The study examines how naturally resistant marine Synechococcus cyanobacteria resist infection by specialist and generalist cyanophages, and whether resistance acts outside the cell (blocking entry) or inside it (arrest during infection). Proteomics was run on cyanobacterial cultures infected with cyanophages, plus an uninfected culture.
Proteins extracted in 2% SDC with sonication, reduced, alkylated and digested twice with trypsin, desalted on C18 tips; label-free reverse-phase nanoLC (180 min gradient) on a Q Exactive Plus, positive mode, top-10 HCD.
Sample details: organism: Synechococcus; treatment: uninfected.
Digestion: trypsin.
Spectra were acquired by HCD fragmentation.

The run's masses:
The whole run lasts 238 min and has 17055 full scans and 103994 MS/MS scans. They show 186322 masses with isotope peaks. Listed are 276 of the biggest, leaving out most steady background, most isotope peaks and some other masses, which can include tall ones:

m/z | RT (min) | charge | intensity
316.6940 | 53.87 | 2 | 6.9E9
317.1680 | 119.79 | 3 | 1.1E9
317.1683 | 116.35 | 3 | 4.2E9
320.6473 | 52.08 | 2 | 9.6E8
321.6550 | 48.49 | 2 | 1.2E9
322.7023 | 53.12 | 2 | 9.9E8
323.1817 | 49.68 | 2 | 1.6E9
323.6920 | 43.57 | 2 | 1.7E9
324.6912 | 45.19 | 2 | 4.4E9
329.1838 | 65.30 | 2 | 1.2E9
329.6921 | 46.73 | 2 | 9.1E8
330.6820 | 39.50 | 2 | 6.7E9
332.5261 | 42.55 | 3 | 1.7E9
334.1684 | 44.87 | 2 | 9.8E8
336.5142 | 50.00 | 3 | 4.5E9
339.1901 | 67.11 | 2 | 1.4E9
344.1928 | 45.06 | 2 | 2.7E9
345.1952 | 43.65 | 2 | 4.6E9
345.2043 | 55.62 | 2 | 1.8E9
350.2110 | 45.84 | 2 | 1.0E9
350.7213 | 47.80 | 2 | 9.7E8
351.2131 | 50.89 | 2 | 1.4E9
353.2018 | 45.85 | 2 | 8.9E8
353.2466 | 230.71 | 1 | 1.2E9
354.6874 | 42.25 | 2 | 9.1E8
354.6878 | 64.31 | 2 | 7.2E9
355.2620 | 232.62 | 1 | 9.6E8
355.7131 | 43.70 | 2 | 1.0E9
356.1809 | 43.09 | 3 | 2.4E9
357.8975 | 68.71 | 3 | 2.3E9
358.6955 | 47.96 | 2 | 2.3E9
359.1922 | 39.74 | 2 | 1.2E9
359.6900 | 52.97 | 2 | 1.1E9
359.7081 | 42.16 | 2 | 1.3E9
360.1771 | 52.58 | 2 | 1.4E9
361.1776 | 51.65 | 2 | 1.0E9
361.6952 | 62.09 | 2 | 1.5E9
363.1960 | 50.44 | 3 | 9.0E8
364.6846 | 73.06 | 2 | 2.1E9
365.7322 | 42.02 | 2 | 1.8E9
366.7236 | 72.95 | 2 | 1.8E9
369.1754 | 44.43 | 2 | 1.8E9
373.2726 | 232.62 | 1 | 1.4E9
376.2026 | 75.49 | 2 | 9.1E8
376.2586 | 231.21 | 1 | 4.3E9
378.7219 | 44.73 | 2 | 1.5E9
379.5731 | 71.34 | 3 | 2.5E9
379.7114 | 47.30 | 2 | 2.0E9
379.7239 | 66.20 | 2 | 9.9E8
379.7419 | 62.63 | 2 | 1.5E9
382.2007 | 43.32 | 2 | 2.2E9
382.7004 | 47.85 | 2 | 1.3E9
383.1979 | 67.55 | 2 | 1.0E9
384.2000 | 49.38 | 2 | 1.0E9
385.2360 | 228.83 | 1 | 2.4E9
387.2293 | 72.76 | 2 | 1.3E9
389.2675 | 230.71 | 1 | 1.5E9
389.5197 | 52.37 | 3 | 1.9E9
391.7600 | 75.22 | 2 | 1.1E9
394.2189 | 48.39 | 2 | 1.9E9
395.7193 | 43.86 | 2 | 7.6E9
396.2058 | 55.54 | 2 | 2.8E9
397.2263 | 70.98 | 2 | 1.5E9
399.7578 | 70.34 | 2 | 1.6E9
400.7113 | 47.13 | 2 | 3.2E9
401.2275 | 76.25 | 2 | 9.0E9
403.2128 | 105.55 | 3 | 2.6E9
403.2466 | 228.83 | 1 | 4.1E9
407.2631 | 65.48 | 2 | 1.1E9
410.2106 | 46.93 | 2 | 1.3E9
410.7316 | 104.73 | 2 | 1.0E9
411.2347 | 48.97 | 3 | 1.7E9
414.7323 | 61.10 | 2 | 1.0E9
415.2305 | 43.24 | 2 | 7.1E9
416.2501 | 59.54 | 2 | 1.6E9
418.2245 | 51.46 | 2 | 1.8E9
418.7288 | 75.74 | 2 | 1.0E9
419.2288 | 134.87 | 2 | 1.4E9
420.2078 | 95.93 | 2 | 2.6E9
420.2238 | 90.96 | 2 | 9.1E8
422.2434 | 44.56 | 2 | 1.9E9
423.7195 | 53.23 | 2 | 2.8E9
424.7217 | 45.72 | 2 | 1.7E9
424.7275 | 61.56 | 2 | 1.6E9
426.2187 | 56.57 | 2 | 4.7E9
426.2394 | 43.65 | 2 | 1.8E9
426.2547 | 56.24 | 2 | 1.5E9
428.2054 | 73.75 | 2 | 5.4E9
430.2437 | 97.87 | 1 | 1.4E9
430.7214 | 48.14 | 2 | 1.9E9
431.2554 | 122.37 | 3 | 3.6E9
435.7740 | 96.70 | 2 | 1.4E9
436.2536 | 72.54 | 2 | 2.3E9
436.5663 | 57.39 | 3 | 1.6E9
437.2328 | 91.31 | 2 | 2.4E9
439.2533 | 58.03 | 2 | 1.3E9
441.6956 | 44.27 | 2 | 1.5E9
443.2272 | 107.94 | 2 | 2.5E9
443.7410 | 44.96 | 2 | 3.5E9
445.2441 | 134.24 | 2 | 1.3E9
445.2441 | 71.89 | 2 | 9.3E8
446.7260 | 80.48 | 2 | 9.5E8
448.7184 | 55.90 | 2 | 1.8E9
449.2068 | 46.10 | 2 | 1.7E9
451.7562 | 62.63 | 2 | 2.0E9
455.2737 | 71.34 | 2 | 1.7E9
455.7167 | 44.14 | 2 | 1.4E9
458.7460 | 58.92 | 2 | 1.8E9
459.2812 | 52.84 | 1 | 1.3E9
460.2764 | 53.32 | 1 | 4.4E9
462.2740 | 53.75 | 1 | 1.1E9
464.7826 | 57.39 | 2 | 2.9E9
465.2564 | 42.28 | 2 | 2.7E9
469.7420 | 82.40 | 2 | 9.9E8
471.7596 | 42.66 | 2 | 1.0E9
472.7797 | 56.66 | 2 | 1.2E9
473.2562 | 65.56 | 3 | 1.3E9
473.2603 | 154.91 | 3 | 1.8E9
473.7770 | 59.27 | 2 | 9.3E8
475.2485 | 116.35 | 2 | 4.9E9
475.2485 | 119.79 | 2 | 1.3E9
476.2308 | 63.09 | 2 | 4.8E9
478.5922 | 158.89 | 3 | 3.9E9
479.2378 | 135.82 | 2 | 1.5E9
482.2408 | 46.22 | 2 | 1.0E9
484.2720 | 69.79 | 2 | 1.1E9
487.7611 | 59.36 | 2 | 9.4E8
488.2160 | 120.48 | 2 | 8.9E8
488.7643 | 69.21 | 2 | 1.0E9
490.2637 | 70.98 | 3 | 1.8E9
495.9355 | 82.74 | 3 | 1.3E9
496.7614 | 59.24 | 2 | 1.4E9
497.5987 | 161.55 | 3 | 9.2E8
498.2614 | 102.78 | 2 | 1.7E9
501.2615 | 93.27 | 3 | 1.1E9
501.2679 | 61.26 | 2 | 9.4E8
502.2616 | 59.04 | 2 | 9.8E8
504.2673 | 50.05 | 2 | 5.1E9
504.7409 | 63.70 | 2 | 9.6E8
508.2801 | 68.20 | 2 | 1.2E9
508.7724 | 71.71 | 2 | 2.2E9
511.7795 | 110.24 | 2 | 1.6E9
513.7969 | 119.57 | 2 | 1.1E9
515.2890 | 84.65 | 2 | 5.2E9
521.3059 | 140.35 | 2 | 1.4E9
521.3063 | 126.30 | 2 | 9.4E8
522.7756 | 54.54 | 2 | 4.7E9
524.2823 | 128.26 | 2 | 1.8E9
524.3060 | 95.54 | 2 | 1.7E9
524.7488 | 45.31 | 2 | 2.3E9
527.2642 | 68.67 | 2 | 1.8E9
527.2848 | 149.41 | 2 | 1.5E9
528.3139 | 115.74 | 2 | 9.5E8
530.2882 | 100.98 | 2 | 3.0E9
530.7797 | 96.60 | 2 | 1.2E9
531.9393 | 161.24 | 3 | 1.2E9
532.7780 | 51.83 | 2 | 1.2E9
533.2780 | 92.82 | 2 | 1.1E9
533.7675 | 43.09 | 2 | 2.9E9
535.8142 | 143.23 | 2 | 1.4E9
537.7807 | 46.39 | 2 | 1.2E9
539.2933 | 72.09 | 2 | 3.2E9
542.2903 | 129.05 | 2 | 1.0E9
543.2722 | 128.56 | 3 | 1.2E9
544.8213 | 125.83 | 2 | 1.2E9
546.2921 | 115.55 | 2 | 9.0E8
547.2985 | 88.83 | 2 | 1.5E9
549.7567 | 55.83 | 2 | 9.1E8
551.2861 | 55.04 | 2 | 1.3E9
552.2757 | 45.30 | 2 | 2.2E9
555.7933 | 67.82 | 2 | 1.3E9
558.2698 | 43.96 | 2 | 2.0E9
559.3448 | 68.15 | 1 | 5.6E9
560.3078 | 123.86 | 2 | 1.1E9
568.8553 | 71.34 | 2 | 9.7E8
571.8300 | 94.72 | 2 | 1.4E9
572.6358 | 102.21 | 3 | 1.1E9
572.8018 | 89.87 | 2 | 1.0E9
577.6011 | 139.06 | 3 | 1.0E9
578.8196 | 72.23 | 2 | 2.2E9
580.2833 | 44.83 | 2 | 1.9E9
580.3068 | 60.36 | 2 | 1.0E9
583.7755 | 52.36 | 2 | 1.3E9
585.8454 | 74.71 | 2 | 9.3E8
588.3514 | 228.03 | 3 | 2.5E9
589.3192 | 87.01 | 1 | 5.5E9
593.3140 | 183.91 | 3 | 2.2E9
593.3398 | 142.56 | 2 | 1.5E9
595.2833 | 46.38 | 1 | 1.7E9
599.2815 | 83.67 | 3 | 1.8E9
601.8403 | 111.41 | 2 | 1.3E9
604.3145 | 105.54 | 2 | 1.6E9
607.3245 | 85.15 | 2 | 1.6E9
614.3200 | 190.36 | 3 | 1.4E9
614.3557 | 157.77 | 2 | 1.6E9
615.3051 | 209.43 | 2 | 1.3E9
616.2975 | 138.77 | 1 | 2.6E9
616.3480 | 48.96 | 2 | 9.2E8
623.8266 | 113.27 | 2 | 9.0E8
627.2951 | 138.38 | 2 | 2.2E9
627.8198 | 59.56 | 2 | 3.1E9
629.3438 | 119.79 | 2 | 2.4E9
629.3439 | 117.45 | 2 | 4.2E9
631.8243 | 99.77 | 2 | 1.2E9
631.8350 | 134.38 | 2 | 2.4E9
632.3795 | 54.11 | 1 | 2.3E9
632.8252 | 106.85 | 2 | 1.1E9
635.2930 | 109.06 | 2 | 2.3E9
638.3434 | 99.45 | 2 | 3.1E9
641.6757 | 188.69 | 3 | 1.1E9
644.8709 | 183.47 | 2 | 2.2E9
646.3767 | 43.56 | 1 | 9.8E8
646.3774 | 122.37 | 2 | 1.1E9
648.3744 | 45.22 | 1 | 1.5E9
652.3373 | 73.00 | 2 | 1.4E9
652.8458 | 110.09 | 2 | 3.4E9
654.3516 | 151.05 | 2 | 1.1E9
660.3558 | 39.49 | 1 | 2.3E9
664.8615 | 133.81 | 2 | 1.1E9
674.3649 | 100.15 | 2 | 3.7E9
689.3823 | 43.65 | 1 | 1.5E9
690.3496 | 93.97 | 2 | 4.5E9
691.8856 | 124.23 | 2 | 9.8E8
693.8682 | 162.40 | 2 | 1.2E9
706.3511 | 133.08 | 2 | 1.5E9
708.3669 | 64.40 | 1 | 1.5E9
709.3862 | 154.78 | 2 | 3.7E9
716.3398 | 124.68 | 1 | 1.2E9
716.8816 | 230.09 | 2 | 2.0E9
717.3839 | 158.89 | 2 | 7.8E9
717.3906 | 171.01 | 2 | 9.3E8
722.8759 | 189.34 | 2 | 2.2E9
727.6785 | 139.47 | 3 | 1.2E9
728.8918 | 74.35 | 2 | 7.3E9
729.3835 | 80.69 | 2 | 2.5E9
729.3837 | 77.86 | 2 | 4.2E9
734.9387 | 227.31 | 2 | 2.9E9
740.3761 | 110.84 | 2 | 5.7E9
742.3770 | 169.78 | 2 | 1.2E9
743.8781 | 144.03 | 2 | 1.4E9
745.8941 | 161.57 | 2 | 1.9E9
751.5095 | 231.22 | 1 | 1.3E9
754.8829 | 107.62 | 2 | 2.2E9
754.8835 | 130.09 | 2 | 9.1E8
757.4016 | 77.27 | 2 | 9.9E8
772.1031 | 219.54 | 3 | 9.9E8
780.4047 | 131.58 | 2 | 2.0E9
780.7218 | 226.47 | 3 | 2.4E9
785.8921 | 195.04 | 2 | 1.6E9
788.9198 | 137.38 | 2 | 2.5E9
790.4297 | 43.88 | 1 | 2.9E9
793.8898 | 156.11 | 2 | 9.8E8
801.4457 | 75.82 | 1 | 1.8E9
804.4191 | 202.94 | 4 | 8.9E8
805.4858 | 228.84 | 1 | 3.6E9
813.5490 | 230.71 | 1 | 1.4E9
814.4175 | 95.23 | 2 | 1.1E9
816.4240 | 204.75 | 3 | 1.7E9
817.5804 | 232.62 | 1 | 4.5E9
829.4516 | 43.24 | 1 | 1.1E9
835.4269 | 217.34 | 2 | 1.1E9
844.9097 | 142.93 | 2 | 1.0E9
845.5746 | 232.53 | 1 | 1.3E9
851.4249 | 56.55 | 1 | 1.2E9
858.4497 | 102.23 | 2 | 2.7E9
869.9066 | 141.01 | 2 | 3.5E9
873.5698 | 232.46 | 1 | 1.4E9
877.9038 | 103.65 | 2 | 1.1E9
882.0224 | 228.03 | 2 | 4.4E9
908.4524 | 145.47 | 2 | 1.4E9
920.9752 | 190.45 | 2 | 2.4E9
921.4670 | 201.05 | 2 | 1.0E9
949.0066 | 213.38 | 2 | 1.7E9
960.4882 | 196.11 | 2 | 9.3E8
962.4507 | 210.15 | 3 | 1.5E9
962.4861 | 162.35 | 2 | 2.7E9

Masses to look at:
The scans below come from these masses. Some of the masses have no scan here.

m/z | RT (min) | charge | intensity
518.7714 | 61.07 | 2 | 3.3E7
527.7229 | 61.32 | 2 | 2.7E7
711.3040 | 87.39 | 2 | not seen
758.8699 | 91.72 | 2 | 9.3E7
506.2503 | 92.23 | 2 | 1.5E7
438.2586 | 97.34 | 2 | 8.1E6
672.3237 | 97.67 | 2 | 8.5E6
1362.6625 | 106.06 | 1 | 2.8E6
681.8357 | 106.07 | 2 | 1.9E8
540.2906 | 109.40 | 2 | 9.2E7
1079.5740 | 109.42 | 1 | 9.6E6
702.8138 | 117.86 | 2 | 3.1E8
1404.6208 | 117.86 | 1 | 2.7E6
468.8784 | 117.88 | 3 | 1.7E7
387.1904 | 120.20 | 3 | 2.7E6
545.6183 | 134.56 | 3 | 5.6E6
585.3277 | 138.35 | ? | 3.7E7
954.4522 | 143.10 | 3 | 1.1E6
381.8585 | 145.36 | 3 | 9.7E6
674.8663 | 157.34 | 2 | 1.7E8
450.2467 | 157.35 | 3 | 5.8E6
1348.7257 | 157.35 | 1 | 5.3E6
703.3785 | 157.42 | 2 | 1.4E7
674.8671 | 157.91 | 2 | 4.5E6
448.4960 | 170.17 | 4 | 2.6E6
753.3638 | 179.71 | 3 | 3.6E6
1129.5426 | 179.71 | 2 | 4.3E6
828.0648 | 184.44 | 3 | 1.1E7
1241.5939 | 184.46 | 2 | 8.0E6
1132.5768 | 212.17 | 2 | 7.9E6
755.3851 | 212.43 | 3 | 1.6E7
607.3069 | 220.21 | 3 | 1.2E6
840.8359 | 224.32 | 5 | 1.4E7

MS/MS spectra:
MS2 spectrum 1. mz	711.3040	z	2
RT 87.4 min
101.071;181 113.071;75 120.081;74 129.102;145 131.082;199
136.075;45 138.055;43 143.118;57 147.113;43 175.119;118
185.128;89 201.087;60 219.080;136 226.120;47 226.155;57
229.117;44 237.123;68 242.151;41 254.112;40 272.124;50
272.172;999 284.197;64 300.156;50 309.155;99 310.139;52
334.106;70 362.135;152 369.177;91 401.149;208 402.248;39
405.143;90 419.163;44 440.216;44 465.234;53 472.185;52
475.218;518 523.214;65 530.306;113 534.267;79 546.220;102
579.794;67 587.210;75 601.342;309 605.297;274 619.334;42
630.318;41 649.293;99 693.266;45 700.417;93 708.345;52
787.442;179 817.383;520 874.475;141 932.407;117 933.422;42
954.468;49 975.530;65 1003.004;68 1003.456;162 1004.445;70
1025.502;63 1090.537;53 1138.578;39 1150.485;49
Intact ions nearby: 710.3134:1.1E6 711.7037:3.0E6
Identified fragments: y(1) 175.12, y(2) 272.17, y(4) 534.27, y(5) 649.29, y(7) 817.38, y(8) 932.41, y(9) 1003.46, y(10) 1150.49, b(2) 201.09, b(3) 272.12, b(4) 419.16, b(3)-H2O 254.11, b(4)-H2O 401.15, b(5)-H2O 472.19, b(6)-H2O 587.21, internal M[Oxidation]AD 334.11, internal AM[Oxidation]AD 405.14, internal PAN[Deamidated]FD 546.22, imm F 120.08
Possible sequences:
1. EAAM[Oxidation]ADPAN[Deamidated]FDPR, high, 98%

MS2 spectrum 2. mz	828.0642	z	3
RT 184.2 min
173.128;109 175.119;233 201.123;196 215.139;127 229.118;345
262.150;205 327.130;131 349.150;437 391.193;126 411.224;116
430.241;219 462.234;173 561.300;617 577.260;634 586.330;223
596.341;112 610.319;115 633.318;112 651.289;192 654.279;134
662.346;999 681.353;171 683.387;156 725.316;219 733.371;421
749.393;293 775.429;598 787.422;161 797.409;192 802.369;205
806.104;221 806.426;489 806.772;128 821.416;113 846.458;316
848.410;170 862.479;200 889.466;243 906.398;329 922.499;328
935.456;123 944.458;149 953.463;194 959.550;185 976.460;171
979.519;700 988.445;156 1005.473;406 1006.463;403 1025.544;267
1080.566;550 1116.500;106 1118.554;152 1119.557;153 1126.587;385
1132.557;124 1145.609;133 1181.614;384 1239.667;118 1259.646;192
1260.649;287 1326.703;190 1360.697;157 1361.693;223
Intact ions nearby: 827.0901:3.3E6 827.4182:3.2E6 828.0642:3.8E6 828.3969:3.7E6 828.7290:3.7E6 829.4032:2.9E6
Identified fragments: y(1) 175.12, y(2) 262.15, y(3) 391.19, y(5) 561.30, y(6) 662.35, y(7) 775.43, y(8) 922.50, y(9) 979.52, y(10) 1080.57, y(11) 1181.61, y(18) 2+ 953.46, b(3) 349.15, b(4) 462.23, b(5) 577.26, b(7) 802.37, b(9) 988.45, b(10) 1116.50, y(18)-H2O 2+ 944.46, internal LD-CO 201.12, internal IT 215.14, internal LD 229.12, internal PQGEQN 654.28
Possible sequences:
1. YGQLDPQGEQNATTGFITGLESR, high, 99%

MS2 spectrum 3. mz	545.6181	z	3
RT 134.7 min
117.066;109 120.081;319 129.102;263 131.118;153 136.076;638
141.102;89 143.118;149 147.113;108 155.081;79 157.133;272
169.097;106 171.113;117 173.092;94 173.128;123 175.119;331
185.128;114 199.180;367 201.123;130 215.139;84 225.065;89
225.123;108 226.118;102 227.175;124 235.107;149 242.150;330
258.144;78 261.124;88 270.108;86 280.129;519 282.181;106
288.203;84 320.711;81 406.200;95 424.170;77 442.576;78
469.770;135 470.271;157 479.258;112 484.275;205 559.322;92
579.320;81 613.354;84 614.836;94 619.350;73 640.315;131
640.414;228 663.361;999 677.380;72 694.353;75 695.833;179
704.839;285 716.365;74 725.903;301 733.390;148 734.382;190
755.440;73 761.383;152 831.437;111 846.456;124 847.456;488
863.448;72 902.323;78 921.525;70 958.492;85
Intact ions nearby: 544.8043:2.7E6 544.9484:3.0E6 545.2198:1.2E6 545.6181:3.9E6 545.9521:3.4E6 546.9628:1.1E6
Identified fragments: y(1) 175.12, y(5) 559.32, y(8) 921.53, y(11) 2+ 640.32, y(12) 2+ 704.84, y(13) 2+ 761.38, b(2) 227.18, y(12)-H2O 2+ 695.83, a(2) 199.18, imm F 120.08
Possible sequences:
1. LLENEDSFKELAAR, fairly high, 90%

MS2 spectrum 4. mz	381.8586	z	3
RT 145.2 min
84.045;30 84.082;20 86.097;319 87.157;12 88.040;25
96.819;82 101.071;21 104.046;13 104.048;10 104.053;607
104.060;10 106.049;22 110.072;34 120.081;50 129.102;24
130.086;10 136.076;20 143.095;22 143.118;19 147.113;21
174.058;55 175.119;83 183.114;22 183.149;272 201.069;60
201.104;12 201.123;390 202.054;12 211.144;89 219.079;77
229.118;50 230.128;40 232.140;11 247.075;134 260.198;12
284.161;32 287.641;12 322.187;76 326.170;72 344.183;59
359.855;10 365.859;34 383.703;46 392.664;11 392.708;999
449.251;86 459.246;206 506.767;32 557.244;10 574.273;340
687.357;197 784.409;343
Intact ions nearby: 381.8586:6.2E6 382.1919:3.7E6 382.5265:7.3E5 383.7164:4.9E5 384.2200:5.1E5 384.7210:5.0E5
Identified fragments: y(1) 175.12, y(2) 322.19, y(3) 459.25, y(3) 2+ 230.13, y(4) 574.27, y(4) 2+ 287.64, y(5) 687.36, y(5) 2+ 344.18, y(6) 784.41, y(6) 2+ 392.71, y(7) 2+ 449.25, y(8) 2+ 506.77, b(2) 247.08, y(4)-NH3 557.24, y(6)-H2O 2+ 383.70, a(2) 219.08, internal LP-CO 183.15, internal DL-CO 201.12, internal LP 211.14, internal DL 229.12, internal DLP 326.17, imm L/I 86.10, imm D 88.04, imm M 104.05, imm H 110.07, imm F 120.08
Possible sequences:
1. MDLPIDHFR, high, 99%

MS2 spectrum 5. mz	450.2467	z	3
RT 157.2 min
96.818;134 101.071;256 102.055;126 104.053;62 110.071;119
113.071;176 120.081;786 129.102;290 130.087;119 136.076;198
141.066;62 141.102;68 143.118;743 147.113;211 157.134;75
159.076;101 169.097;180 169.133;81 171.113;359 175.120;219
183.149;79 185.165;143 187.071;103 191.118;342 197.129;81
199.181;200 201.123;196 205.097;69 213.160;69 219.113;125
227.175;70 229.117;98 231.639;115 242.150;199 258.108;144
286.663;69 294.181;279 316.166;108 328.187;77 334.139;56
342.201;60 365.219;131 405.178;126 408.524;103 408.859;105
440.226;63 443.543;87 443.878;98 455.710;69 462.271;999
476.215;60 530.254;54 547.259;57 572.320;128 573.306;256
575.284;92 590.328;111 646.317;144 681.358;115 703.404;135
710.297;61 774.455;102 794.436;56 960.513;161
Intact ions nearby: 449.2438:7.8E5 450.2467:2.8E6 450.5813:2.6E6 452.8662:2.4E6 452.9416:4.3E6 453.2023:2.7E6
Identified fragments: y(1) 147.11, y(2) 294.18, y(3) 365.22, y(4) 462.27, y(4) 2+ 231.64, y(5) 590.33, y(7) 774.46, y(9) 960.51, b(2) 171.11, b(3) 242.15, b(6) 575.28, b(7) 646.32, y(1)-H2O 129.10, y(1)-NH3 130.09, y(5)-NH3 573.31, a(2) 143.12, internal PA-CO 141.10, internal GE-CO 159.08, internal PA 169.10, internal GE 187.07, internal AF-CO 191.12, internal FG 205.10, internal AF 219.11, internal GEA 258.11, internal PAF 316.17, internal FGE 334.14, internal AFGE 405.18, imm Q 101.07, imm E 102.06, imm F 120.08
Possible sequences:
1. AVAFGEALQPAFK, high, 99%

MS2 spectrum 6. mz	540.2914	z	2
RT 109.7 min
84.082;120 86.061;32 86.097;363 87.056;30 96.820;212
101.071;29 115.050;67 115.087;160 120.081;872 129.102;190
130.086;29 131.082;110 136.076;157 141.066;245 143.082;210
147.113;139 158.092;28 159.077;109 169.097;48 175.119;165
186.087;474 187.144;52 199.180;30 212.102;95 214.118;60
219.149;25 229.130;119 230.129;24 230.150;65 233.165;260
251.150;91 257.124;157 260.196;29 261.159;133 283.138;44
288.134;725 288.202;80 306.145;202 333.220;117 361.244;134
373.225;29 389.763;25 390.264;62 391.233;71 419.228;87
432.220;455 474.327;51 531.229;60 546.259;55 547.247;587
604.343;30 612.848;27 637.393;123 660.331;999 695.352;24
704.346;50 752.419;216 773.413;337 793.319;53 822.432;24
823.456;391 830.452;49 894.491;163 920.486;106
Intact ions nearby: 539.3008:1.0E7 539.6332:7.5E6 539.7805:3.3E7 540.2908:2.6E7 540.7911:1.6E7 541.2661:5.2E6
Identified fragments: y(1) 147.11, y(2) 260.20, y(3) 361.24, y(4) 474.33, y(5) 637.39, y(6) 752.42, y(7) 823.46, y(8) 894.49, b(2) 115.05, b(3) 186.09, b(4) 257.12, y(1)-H2O 129.10, y(1)-NH3 130.09, a(2) 87.06, a(3) 158.09, a(4) 229.13, internal AAA 214.12, imm K-NH3 84.08, imm L/I 86.10, imm Y 136.08
Possible sequences:
1. GGAAADYITIK, high, 99%

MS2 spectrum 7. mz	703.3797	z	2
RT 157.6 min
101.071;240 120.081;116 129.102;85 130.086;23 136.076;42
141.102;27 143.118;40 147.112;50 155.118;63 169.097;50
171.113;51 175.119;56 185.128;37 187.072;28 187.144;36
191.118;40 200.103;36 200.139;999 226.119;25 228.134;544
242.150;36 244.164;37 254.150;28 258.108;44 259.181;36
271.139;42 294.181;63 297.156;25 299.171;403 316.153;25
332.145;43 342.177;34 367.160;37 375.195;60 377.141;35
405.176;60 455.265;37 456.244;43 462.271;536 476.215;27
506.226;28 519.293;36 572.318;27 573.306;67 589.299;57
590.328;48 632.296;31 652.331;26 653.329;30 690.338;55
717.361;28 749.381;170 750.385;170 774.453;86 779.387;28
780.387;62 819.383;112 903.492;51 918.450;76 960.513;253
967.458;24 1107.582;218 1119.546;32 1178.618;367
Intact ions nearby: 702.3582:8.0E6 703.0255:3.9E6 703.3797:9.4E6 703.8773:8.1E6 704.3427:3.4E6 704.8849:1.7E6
Relative to scan 5, the neutral mass is about 57.03 Da heavier. Shared peaks include that scan's y(1), y(2), y(4), y(5), y(7) and y(9). Moved by the same mass: scan 5's b(2) to 228.13, b(3) to 299.17.
Identified fragments: y(1) 147.11, y(2) 294.18, y(4) 462.27, y(5) 590.33, y(7) 774.45, y(8) 903.49, y(9) 960.51, y(10) 1107.58, y(11) 1178.62, b(2) 228.13, b(3) 299.17, y(1)-H2O 129.10, y(1)-NH3 130.09, y(5)-NH3 573.31, a(1) 101.07, a(2) 200.14, internal PA-CO 141.10, internal VA-CO 143.12, internal PA 169.10, internal VA 171.11, internal AL 185.13, internal GE 187.07, internal QP 226.12, internal LQ 242.15, internal GEA 258.11, internal QPA 297.16, internal AFGE 405.18, imm F 120.08
Possible sequences:
1. [Carbamidomethyl]-AVAFGEALQPAFK, medium, 70%

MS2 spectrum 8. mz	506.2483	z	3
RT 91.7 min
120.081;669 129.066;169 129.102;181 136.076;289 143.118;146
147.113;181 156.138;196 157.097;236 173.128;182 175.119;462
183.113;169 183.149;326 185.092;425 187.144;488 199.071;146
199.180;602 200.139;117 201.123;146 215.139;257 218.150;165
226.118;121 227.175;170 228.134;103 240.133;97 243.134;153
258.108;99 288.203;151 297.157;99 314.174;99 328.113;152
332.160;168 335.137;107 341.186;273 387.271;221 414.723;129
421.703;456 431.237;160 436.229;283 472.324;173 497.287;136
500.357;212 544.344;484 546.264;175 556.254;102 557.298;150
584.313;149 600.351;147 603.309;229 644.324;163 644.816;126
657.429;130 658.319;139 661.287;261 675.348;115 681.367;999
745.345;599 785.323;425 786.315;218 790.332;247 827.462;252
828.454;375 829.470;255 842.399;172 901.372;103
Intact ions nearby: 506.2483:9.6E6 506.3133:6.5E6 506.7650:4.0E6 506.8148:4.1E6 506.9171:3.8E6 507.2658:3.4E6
Identified fragments: y(1) 175.12, y(6) 745.35, y(7) 842.40, y(7) 2+ 421.70, b(2) 228.13, b(6) 675.35, b(6)-NH3 658.32, a(2) 200.14, imm Y 136.08
Possible sequences:
1. QVYGNLPPTENER, medium, 65%
2. TILEAAQEDDQQR, very low, 10%
The evidence is split between these peptides.

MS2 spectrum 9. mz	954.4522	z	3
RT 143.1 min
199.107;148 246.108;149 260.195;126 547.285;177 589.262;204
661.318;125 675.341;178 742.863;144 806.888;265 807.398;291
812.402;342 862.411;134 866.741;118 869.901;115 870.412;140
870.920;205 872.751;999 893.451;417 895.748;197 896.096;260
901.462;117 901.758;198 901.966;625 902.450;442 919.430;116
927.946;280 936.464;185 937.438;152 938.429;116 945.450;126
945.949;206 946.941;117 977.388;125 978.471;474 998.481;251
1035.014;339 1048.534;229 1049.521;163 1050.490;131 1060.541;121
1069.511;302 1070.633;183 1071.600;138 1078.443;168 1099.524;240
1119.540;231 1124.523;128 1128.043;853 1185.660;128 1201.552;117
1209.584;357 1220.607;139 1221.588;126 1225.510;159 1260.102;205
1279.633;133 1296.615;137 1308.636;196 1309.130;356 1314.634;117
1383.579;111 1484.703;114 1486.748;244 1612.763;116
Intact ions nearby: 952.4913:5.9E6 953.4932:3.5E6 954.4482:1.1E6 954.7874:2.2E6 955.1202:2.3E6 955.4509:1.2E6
Identified fragments: y(5) 547.29, y(6) 675.34, y(7) 812.40, y(8) 998.48, y(9) 1069.51, y(13) 1484.70, y(13) 2+ 742.86, y(15) 1612.76, y(15) 2+ 806.89, y(16) 2+ 870.92, y(17) 2+ 927.95, y(18) 2+ 978.47, y(19) 2+ 1035.01, y(20) 2+ 1099.52, y(21) 2+ 1128.04, y(22) 2+ 1209.58, y(23) 2+ 1260.10, y(24) 2+ 1308.64, y(24) 3+ 872.75, y(25) 3+ 901.76, b(3) 246.11, y(11)-NH3 1279.63, y(16)-NH3 2+ 862.41, y(17)-NH3 2+ 919.43, y(21)-NH3 2+ 1119.54, b(6)-H2O 589.26, internal PT 199.11, internal PTYGEL 661.32, y(24) 2+ 13C 1309.13
Possible sequences:
1. SASPTYGELTNQGASTNIAWHQASVDR, high, 99%

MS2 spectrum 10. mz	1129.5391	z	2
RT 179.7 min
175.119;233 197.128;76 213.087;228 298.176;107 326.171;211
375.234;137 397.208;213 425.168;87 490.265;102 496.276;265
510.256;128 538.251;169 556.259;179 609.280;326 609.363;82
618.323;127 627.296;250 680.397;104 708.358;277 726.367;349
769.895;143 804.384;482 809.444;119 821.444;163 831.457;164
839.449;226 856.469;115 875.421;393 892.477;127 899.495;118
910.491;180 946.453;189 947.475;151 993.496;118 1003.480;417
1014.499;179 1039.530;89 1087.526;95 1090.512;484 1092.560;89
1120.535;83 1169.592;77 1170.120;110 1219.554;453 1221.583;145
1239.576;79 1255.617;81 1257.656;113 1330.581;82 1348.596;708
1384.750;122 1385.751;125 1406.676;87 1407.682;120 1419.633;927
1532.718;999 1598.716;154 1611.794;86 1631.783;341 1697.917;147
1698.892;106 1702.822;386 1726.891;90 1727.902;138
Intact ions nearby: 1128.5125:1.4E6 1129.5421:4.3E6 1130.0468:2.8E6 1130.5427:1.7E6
Identified fragments: y(1) 175.12, y(3) 375.23, y(4) 490.27, y(5) 618.32, y(7) 804.38, y(8) 875.42, y(9) 946.45, y(10) 1003.48, y(11) 1090.51, y(12) 1219.55, y(13) 1348.60, y(14) 1419.63, y(15) 1532.72, y(16) 1631.78, y(17) 1702.82, y(20) 2+ 1014.50, b(5) 556.26, b(6) 627.30, b(7) 726.37, b(8) 839.45, b(9) 910.49, b(10) 1039.53, y(13)-H2O 1330.58, b(2)-H2O 213.09, b(4)-H2O 425.17, b(5)-H2O 538.25, b(7)-H2O 708.36, b(8)-H2O 821.44, b(9)-H2O 892.48, precursor-H2O 2+ 1120.54, internal PDI 326.17, internal PDIA 397.21, internal PDIAV 496.28, internal PDIAVL 609.36
Possible sequences:
1. ETPDIAVLAEESGAAGEQDSLR, high, 99%

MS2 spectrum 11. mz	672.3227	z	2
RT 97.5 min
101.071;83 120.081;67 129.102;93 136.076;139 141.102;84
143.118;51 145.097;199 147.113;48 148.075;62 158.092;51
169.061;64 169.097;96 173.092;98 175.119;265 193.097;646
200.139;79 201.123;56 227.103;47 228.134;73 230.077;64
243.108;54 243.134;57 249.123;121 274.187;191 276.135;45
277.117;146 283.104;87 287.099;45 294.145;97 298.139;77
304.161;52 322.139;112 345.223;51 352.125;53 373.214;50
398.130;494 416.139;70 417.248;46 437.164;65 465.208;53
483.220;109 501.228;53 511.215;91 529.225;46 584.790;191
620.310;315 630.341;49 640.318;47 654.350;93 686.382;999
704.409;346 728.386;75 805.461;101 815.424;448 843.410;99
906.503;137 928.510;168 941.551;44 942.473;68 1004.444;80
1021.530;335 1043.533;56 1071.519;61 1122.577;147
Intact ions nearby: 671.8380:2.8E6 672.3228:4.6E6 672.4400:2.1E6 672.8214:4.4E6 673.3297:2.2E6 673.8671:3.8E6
Identified fragments: y(1) 175.12, y(2) 304.16, y(3) 417.25, y(6) 686.38, y(7) 815.42, y(8) 928.51, y(9) 1043.53, b(5) 416.14, b(6) 529.23, y(1)-NH3 158.09, b(2)-H2O 169.06, b(4)-H2O 283.10, b(5)-H2O 398.13, b(6)-H2O 511.22, a(6) 501.23, internal GGD 230.08, internal GGGD 287.10
Possible sequences:
1. EGGGDIEPTALER, high, 99%

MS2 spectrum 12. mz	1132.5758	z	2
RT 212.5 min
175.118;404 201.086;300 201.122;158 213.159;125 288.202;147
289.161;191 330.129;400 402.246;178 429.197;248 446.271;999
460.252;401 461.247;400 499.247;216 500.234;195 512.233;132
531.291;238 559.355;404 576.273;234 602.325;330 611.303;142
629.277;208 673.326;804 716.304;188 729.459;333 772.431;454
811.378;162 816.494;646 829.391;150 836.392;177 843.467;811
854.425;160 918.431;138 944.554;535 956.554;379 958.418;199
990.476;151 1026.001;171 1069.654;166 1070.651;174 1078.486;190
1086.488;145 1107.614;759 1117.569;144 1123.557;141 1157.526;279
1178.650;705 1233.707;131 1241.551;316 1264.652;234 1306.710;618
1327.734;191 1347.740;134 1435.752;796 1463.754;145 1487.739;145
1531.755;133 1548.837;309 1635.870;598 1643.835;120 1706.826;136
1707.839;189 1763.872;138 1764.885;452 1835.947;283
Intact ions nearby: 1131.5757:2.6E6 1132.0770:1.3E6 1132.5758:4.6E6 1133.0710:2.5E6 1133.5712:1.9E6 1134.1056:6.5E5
Identified fragments: y(1) 175.12, y(2) 288.20, y(4) 446.27, y(5) 559.36, y(7) 729.46, y(8) 816.49, y(9) 944.55, y(10) 1107.61, y(11) 1178.65, y(12) 1306.71, y(13) 1435.75, y(14) 1548.84, y(15) 1635.87, y(17) 1835.95, b(2) 201.09, b(3) 330.13, b(4) 429.20, b(5) 500.23, b(6) 629.28, b(7) 716.30, b(8) 829.39, b(10) 1086.49, b(11) 1157.53, b(8)-H2O 811.38, precursor-H2O 2+ 1123.56, internal SL 201.12
Possible sequences:
1. AEEVAESLEQAYQSGLIGTIR, high, 99%

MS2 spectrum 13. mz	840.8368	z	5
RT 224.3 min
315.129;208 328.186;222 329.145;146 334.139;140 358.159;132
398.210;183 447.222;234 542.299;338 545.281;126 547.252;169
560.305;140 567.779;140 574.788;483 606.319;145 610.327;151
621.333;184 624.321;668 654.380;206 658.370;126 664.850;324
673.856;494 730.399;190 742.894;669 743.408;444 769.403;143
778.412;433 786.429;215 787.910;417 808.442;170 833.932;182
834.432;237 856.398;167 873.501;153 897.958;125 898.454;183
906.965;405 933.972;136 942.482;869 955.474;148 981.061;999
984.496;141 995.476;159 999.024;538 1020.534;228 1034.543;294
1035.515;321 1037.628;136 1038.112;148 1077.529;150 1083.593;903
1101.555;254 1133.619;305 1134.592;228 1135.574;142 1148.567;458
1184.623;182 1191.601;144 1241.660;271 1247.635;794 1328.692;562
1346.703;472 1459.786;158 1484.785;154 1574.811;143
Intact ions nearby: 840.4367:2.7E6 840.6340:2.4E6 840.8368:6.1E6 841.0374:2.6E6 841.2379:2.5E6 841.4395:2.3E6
Identified fragments: y(3) 398.21, y(4) 545.28, y(5) 658.37, y(6) 786.43, y(9) 1083.59, y(9) 2+ 542.30, y(11) 1241.66, y(11) 2+ 621.33, y(12) 1328.69, y(12) 2+ 664.85, y(14) 1484.79, y(14) 2+ 742.89, y(15) 2+ 778.41, y(17) 2+ 906.97, y(18) 2+ 942.48, y(19) 2+ 999.02, y(20) 2+ 1034.54, y(23) 2+ 1191.60, b(10) 1077.53, b(11) 1148.57, b(11) 2+ 574.79, b(12) 1247.64, b(12) 2+ 624.32, b(13) 1346.70, b(13) 2+ 673.86, b(14) 1459.79, b(14) 2+ 730.40, b(15) 1574.81, b(15) 2+ 787.91, b(21) 2+ 1101.56, y(6)-NH3 769.40, y(16)-NH3 2+ 833.93, y(17)-H2O 2+ 897.96, y(17)-NH3 2+ 898.45, y(18)-NH3 2+ 933.97, internal ADQ 315.13, internal VID 328.19, internal AEQ 329.15, internal ELD 358.16, y(16)-NH3 2+ 13C 834.43
Possible sequences:
1. VINELDGHAQAVVIDIEADQAIAEQAGVSGTPTVQLFHNK with an M+2 precursor, high, 99%

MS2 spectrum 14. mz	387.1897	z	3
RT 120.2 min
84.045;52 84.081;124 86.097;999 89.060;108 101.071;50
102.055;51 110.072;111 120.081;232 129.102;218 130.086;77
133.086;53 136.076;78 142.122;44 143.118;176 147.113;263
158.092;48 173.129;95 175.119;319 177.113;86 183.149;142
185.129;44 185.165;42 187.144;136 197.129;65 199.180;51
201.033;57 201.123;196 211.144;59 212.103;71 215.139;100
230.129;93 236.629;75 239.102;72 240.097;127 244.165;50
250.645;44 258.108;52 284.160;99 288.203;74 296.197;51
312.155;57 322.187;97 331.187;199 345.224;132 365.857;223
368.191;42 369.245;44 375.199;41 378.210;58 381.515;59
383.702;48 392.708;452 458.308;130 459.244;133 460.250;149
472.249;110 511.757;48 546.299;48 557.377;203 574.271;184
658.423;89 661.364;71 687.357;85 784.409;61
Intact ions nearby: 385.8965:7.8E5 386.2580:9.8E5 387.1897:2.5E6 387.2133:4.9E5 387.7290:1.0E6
Compared with scan 4, this peptide measures about 15.99 Da heavier. Shared peaks include that scan's y(1), y(2), y(3), y(3) 2+, y(4), y(5), y(6) and y(6) 2+.
Identified fragments: y(1) 175.12, y(2) 322.19, y(3) 459.24, y(3) 2+ 230.13, y(4) 574.27, y(5) 687.36, y(6) 784.41, y(6) 2+ 392.71, y(1)-NH3 158.09, y(6)-H2O 2+ 383.70, b(3)-CH4SO 312.16, precursor-CH4SO 3+ 365.86, precursor-NH3 3+ 381.52, imm L/I 86.10, imm H 110.07, imm F 120.08
Possible sequences:
1. M[Oxidation]DLPIDHFR, high, 99%

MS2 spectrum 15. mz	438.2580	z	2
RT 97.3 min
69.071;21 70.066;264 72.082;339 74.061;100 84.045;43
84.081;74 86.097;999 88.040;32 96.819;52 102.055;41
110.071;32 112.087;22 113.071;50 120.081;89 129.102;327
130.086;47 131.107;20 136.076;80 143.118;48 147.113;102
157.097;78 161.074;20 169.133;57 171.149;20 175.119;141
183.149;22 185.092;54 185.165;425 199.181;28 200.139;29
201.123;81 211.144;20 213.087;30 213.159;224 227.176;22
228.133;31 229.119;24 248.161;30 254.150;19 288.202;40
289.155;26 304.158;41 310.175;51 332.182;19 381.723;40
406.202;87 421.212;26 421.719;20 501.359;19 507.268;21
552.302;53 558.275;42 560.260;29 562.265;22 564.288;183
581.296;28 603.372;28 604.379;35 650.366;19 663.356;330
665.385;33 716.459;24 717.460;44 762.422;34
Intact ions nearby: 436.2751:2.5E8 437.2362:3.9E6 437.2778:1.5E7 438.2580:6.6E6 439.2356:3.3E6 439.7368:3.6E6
Identified fragments: y(1) 175.12, y(4) 507.27, y(5) 564.29, y(6) 663.36, y(6) 2+ 332.18, y(7) 762.42, b(2) 213.16, a(2) 185.17, internal VG-CO 129.10, internal VG 157.10, internal VGA 228.13, imm V 72.08, imm L/I 86.10, imm R-NH3 112.09, imm F 120.08
Possible sequences:
1. IVVGANFR, fairly high, 95%

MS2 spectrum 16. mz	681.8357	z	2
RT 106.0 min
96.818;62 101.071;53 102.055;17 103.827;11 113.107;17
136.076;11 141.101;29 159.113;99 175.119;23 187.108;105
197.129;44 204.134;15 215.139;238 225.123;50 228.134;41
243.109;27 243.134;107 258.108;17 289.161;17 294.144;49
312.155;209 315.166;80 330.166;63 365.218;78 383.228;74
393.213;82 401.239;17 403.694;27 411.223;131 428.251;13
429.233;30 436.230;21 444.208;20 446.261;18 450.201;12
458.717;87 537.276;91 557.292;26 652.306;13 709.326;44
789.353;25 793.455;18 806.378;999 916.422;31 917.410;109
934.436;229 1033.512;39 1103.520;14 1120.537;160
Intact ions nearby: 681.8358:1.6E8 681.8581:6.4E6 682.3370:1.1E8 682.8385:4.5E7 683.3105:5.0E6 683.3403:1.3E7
Identified fragments: y(1) 175.12, y(2) 289.16, y(3) 436.23, y(4) 537.28, y(5) 652.31, y(6) 709.33, y(7) 806.38, y(7) 2+ 403.69, y(8) 934.44, y(9) 1033.51, y(10) 1120.54, b(2) 243.13, b(3) 330.17, b(4) 429.23, b(5) 557.29, y(7)-NH3 789.35, y(8)-H2O 916.42, y(8)-NH3 917.41, y(8)-H2O 2+ 458.72, y(10)-NH3 1103.52, b(2)-H2O 225.12, b(3)-H2O 312.16, b(4)-H2O 411.22, a(1) 102.06, a(2) 215.14, a(4) 401.24, internal SV-CO 159.11, internal SV 187.11, internal VQ 228.13, internal SVQ 315.17, internal ISVQ 428.25, imm Q 101.07
Possible sequences:
1. EISVQPGDTFNR, high, 99%

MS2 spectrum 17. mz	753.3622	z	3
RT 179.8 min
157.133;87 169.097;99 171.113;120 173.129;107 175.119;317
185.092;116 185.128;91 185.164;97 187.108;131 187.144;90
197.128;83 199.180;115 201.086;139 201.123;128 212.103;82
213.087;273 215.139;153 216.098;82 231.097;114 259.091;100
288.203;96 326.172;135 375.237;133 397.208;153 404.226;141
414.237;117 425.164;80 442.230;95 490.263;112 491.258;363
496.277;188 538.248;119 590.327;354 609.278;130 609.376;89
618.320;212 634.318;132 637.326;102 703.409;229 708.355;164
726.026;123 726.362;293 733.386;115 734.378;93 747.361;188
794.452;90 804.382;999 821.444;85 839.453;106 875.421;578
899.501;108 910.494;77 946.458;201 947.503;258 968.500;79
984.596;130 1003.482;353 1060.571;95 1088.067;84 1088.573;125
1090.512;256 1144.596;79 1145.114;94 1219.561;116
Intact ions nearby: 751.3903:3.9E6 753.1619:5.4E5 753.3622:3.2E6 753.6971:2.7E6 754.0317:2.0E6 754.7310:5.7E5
The same neutral mass as scan 10, at another charge and at about the same time. Recurring here: scan 10's y(4), y(5), y(7), y(8), y(9), y(10), y(11) and y(12).
Identified fragments: y(1) 175.12, y(2) 288.20, y(3) 375.24, y(4) 490.26, y(5) 618.32, y(6) 747.36, y(7) 804.38, y(8) 875.42, y(9) 946.46, y(10) 1003.48, y(11) 1090.51, y(12) 1219.56, b(2) 231.10, b(7) 726.36, b(8) 839.45, b(9) 910.49, b(2)-H2O 213.09, b(4)-H2O 425.16, b(5)-H2O 538.25, b(7)-H2O 708.36, b(8)-H2O 821.44, internal IA-CO 157.13, internal AV 171.11, internal SL-CO 173.13, internal IA 185.13, internal AE 201.09, internal SL 201.12, internal SGA 216.10, internal EE 259.09, internal PDI 326.17, internal PDIA 397.21, internal PDIAV 496.28
Possible sequences:
1. ETPDIAVLAEESGAAGEQDSLR, high, 99%

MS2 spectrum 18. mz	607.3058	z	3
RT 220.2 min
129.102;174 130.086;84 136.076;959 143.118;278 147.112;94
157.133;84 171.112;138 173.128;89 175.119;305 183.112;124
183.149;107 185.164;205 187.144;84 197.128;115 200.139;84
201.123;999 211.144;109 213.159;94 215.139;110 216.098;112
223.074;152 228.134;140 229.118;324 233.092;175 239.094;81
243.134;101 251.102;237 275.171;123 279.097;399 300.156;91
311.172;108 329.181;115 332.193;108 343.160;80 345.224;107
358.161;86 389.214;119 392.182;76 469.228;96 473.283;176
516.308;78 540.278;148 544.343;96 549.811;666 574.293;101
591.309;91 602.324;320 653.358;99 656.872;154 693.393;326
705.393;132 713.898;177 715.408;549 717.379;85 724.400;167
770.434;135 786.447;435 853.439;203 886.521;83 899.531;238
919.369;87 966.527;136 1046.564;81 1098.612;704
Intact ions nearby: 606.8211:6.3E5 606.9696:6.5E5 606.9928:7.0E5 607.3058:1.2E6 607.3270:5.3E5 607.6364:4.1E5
Identified fragments: y(1) 175.12, y(3) 345.22, y(4) 473.28, y(5) 602.32, y(6) 715.41, y(7) 786.45, y(8) 899.53, y(9) 1046.56, b(2) 229.12, b(3) 358.16, b(8) 919.37, a(2) 201.12
Possible sequences:
1. DLEADDLM[Oxidation]LALEQGLR with an M+2 precursor, high, 99%

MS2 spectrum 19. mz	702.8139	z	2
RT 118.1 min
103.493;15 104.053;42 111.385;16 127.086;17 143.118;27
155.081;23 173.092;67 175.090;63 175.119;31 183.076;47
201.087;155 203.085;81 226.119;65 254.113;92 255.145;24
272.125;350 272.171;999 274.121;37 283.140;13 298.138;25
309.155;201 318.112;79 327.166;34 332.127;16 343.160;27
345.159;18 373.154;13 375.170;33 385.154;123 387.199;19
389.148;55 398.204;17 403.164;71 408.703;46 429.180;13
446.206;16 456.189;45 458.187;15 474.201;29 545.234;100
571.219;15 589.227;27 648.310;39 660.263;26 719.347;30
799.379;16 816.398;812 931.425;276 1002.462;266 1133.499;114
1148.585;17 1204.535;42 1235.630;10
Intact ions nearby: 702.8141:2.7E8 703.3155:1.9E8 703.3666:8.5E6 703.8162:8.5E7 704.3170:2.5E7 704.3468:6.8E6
Relative to scan 1, the neutral mass is about 16.98 Da lighter. Recurring here: that scan's b(2), b(3), y(1) and y(2). Shifted by that mass: scan 1's y(10) to 1133.50.
Identified fragments: y(1) 175.12, y(2) 272.17, y(3) 387.20, y(5) 648.31, y(6) 719.35, y(7) 816.40, y(7) 2+ 408.70, y(8) 931.43, y(9) 1002.46, y(10) 1133.50, y(11) 1204.54, b(2) 201.09, b(3) 272.13, b(4) 403.16, b(5) 474.20, b(6) 589.23, y(2)-NH3 255.15, y(7)-NH3 799.38, b(2)-H2O 183.08, b(3)-H2O 254.11, b(4)-H2O 385.15, b(5)-H2O 456.19, b(6)-H2O 571.22, a(2) 173.09, a(4) 375.17, a(5) 446.21, internal AM-CO 175.09, internal AM 203.09, internal AAM 274.12, internal PAN 283.14, internal MAD 318.11, internal AAMA 345.16, internal AMAD 389.15, internal PANFD 545.23, imm M 104.05
Possible sequences:
1. EAAMADPANFDPR, high, 99%

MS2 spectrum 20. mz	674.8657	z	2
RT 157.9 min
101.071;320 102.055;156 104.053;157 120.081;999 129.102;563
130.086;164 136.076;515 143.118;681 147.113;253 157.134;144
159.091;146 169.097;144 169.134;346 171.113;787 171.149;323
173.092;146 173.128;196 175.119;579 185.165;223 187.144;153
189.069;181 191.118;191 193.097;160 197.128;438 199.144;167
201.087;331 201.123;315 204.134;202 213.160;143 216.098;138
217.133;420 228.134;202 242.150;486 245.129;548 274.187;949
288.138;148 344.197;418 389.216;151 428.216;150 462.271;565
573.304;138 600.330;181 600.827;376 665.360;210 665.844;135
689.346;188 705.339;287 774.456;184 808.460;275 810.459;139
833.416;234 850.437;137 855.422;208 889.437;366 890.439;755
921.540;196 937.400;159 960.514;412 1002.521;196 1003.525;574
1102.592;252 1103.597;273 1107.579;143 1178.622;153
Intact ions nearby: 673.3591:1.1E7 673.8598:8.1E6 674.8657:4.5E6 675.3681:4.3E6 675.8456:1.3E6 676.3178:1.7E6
The same neutral mass as scan 5, at another charge. Recurring here: that scan's b(2), b(3), y(1), y(4), y(7) and y(9).
Identified fragments: y(1) 147.11, y(4) 462.27, y(7) 774.46, y(9) 960.51, y(10) 1107.58, y(11) 1178.62, b(2) 171.11, b(3) 242.15, b(4) 389.22, y(1)-H2O 129.10, y(1)-NH3 130.09, y(5)-NH3 573.30, a(2) 143.12, imm Q 101.07, imm E 102.06, imm F 120.08
Possible sequences:
1. AVAFGEALQPAFK, high, 99%

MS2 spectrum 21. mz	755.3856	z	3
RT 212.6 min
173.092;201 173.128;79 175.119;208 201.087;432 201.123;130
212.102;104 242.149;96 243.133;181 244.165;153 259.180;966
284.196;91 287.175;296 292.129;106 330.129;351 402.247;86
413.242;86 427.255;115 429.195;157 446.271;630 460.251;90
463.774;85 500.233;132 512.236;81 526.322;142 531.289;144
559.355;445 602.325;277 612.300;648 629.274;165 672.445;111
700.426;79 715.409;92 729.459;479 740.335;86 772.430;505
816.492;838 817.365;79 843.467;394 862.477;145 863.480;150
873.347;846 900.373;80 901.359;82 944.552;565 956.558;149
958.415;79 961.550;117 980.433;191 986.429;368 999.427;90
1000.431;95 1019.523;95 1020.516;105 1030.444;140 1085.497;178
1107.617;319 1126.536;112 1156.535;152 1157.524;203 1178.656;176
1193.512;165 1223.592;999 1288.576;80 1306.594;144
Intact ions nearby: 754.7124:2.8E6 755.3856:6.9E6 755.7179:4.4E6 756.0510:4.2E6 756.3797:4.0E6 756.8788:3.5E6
The same neutral mass as scan 12, in a different charge state and at about the same time. Shared peaks include that scan's y(1), y(4), y(5), y(7), y(8), y(9), y(10) and y(11).
Identified fragments: y(1) 175.12, y(4) 446.27, y(5) 559.36, y(6) 672.45, y(7) 729.46, y(8) 816.49, y(9) 944.55, y(10) 1107.62, y(11) 1178.66, b(2) 201.09, b(3) 330.13, b(4) 429.20, b(5) 500.23, b(6) 629.27, b(11) 1157.52, y(9)-H2O 2+ 463.77, a(2) 173.09, internal GLI 284.20
Possible sequences:
1. AEEVAESLEQAYQSGLIGTIR, high, 99%

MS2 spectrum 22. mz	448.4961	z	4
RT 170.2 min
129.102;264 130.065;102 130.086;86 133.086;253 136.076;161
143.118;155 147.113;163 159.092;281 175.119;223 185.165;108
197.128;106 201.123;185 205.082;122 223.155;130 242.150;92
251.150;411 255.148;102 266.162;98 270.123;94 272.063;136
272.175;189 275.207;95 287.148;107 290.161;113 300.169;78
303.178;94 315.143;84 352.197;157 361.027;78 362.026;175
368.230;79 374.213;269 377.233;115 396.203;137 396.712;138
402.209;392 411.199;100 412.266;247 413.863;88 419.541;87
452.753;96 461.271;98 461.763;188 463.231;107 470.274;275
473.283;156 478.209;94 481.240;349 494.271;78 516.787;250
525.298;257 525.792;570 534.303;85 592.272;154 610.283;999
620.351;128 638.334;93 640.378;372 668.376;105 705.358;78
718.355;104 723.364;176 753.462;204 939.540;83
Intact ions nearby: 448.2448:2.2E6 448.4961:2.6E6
Identified fragments: y(1) 147.11, y(2) 275.21, y(3) 412.27, y(5) 640.38, y(6) 753.46, y(6) 2+ 377.23, y(7) 939.54, y(7) 2+ 470.27, y(8) 2+ 534.30, b(2) 251.15, b(3) 352.20, b(4) 481.24, b(5) 610.28, b(6) 723.36, y(1)-H2O 129.10, y(1)-NH3 130.09, y(4)-H2O 2+ 255.15, y(6)-H2O 2+ 368.23, y(7)-H2O 2+ 461.27, y(7)-NH3 2+ 461.76, y(8)-H2O 2+ 525.30, y(8)-NH3 2+ 525.79, b(4)-H2O 463.23, b(5)-H2O 592.27, b(6)-H2O 705.36, a(2) 223.16, internal LQ 242.15, internal HK 266.16, internal WL-CO 272.18, internal QW-CO 287.15, internal WL 300.17, internal QW 315.14, internal LDHK 494.27, imm W 159.09
Possible sequences:
1. HLTEELQWLLDHKK with an M+1 precursor, high, 99%

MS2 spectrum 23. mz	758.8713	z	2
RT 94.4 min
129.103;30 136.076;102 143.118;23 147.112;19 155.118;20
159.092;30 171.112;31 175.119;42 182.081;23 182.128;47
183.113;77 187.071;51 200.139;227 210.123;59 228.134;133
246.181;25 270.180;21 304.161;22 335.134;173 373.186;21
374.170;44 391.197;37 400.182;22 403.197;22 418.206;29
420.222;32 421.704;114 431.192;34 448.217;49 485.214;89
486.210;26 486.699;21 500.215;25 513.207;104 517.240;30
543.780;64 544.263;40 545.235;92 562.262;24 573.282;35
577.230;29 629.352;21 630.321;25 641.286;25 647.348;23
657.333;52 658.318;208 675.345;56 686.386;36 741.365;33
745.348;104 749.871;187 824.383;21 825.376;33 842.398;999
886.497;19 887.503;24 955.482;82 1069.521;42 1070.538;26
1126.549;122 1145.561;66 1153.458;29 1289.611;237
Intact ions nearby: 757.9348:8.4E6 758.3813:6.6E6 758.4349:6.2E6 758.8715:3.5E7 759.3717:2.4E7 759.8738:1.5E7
Identified fragments: y(1) 175.12, y(2) 304.16, y(3) 418.21, y(6) 745.35, y(7) 842.40, y(7) 2+ 421.70, y(8) 955.48, y(9) 1069.52, y(10) 1126.55, y(11) 1289.61, b(2) 228.13, b(3) 391.20, b(4) 448.22, b(5) 562.26, b(6) 675.35, y(7)-H2O 824.38, y(7)-NH3 825.38, b(2)-H2O 210.12, b(3)-H2O 373.19, b(3)-NH3 374.17, b(4)-NH3 431.19, b(5)-NH3 545.24, b(6)-H2O 657.33, b(6)-NH3 658.32, a(2) 200.14, a(4) 420.22, a(6) 647.35, precursor-H2O 2+ 749.87, internal YGN 335.13, imm Y 136.08
Possible sequences:
1. QVYGNLPPTENER, high, 99%

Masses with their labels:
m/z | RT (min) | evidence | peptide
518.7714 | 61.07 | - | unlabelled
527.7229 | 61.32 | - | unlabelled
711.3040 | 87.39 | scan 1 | EAAM[Oxidation]ADPAN[Deamidated]FDPR
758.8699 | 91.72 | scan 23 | QVYGNLPPTENER
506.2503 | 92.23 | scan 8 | QVYGNLPPTENER (uncertain)
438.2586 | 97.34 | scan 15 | IVVGANFR
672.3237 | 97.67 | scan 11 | EGGGDIEPTALER
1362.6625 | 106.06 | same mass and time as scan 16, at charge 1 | EISVQPGDTFNR
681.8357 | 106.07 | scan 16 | EISVQPGDTFNR
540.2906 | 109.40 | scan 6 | GGAAADYITIK
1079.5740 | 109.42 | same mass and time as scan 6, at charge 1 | GGAAADYITIK
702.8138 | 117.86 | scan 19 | EAAMADPANFDPR
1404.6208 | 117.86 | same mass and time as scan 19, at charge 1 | EAAMADPANFDPR
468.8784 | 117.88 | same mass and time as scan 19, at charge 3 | EAAMADPANFDPR
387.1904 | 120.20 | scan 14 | M[Oxidation]DLPIDHFR
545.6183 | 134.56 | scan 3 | LLENEDSFKELAAR
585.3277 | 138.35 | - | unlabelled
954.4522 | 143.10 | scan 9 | SASPTYGELTNQGASTNIAWHQASVDR
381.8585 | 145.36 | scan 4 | MDLPIDHFR
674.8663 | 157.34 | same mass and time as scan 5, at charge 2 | AVAFGEALQPAFK
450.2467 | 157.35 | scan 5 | AVAFGEALQPAFK
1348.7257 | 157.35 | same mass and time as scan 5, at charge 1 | AVAFGEALQPAFK
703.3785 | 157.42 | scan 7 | [Carbamidomethyl]-AVAFGEALQPAFK (uncertain)
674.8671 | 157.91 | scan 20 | AVAFGEALQPAFK
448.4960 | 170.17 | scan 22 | HLTEELQWLLDHKK with an M+1 precursor
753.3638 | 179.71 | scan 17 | ETPDIAVLAEESGAAGEQDSLR
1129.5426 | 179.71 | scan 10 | ETPDIAVLAEESGAAGEQDSLR
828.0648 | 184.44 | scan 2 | YGQLDPQGEQNATTGFITGLESR
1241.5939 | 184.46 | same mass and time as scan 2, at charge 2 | YGQLDPQGEQNATTGFITGLESR
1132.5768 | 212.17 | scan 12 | AEEVAESLEQAYQSGLIGTIR
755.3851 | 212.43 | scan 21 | AEEVAESLEQAYQSGLIGTIR
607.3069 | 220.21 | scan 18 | DLEADDLM[Oxidation]LALEQGLR with an M+2 precursor
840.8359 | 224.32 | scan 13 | VINELDGHAQAVVIDIEADQAIAEQAGVSGTPTVQLFHNK with an M+2 precursor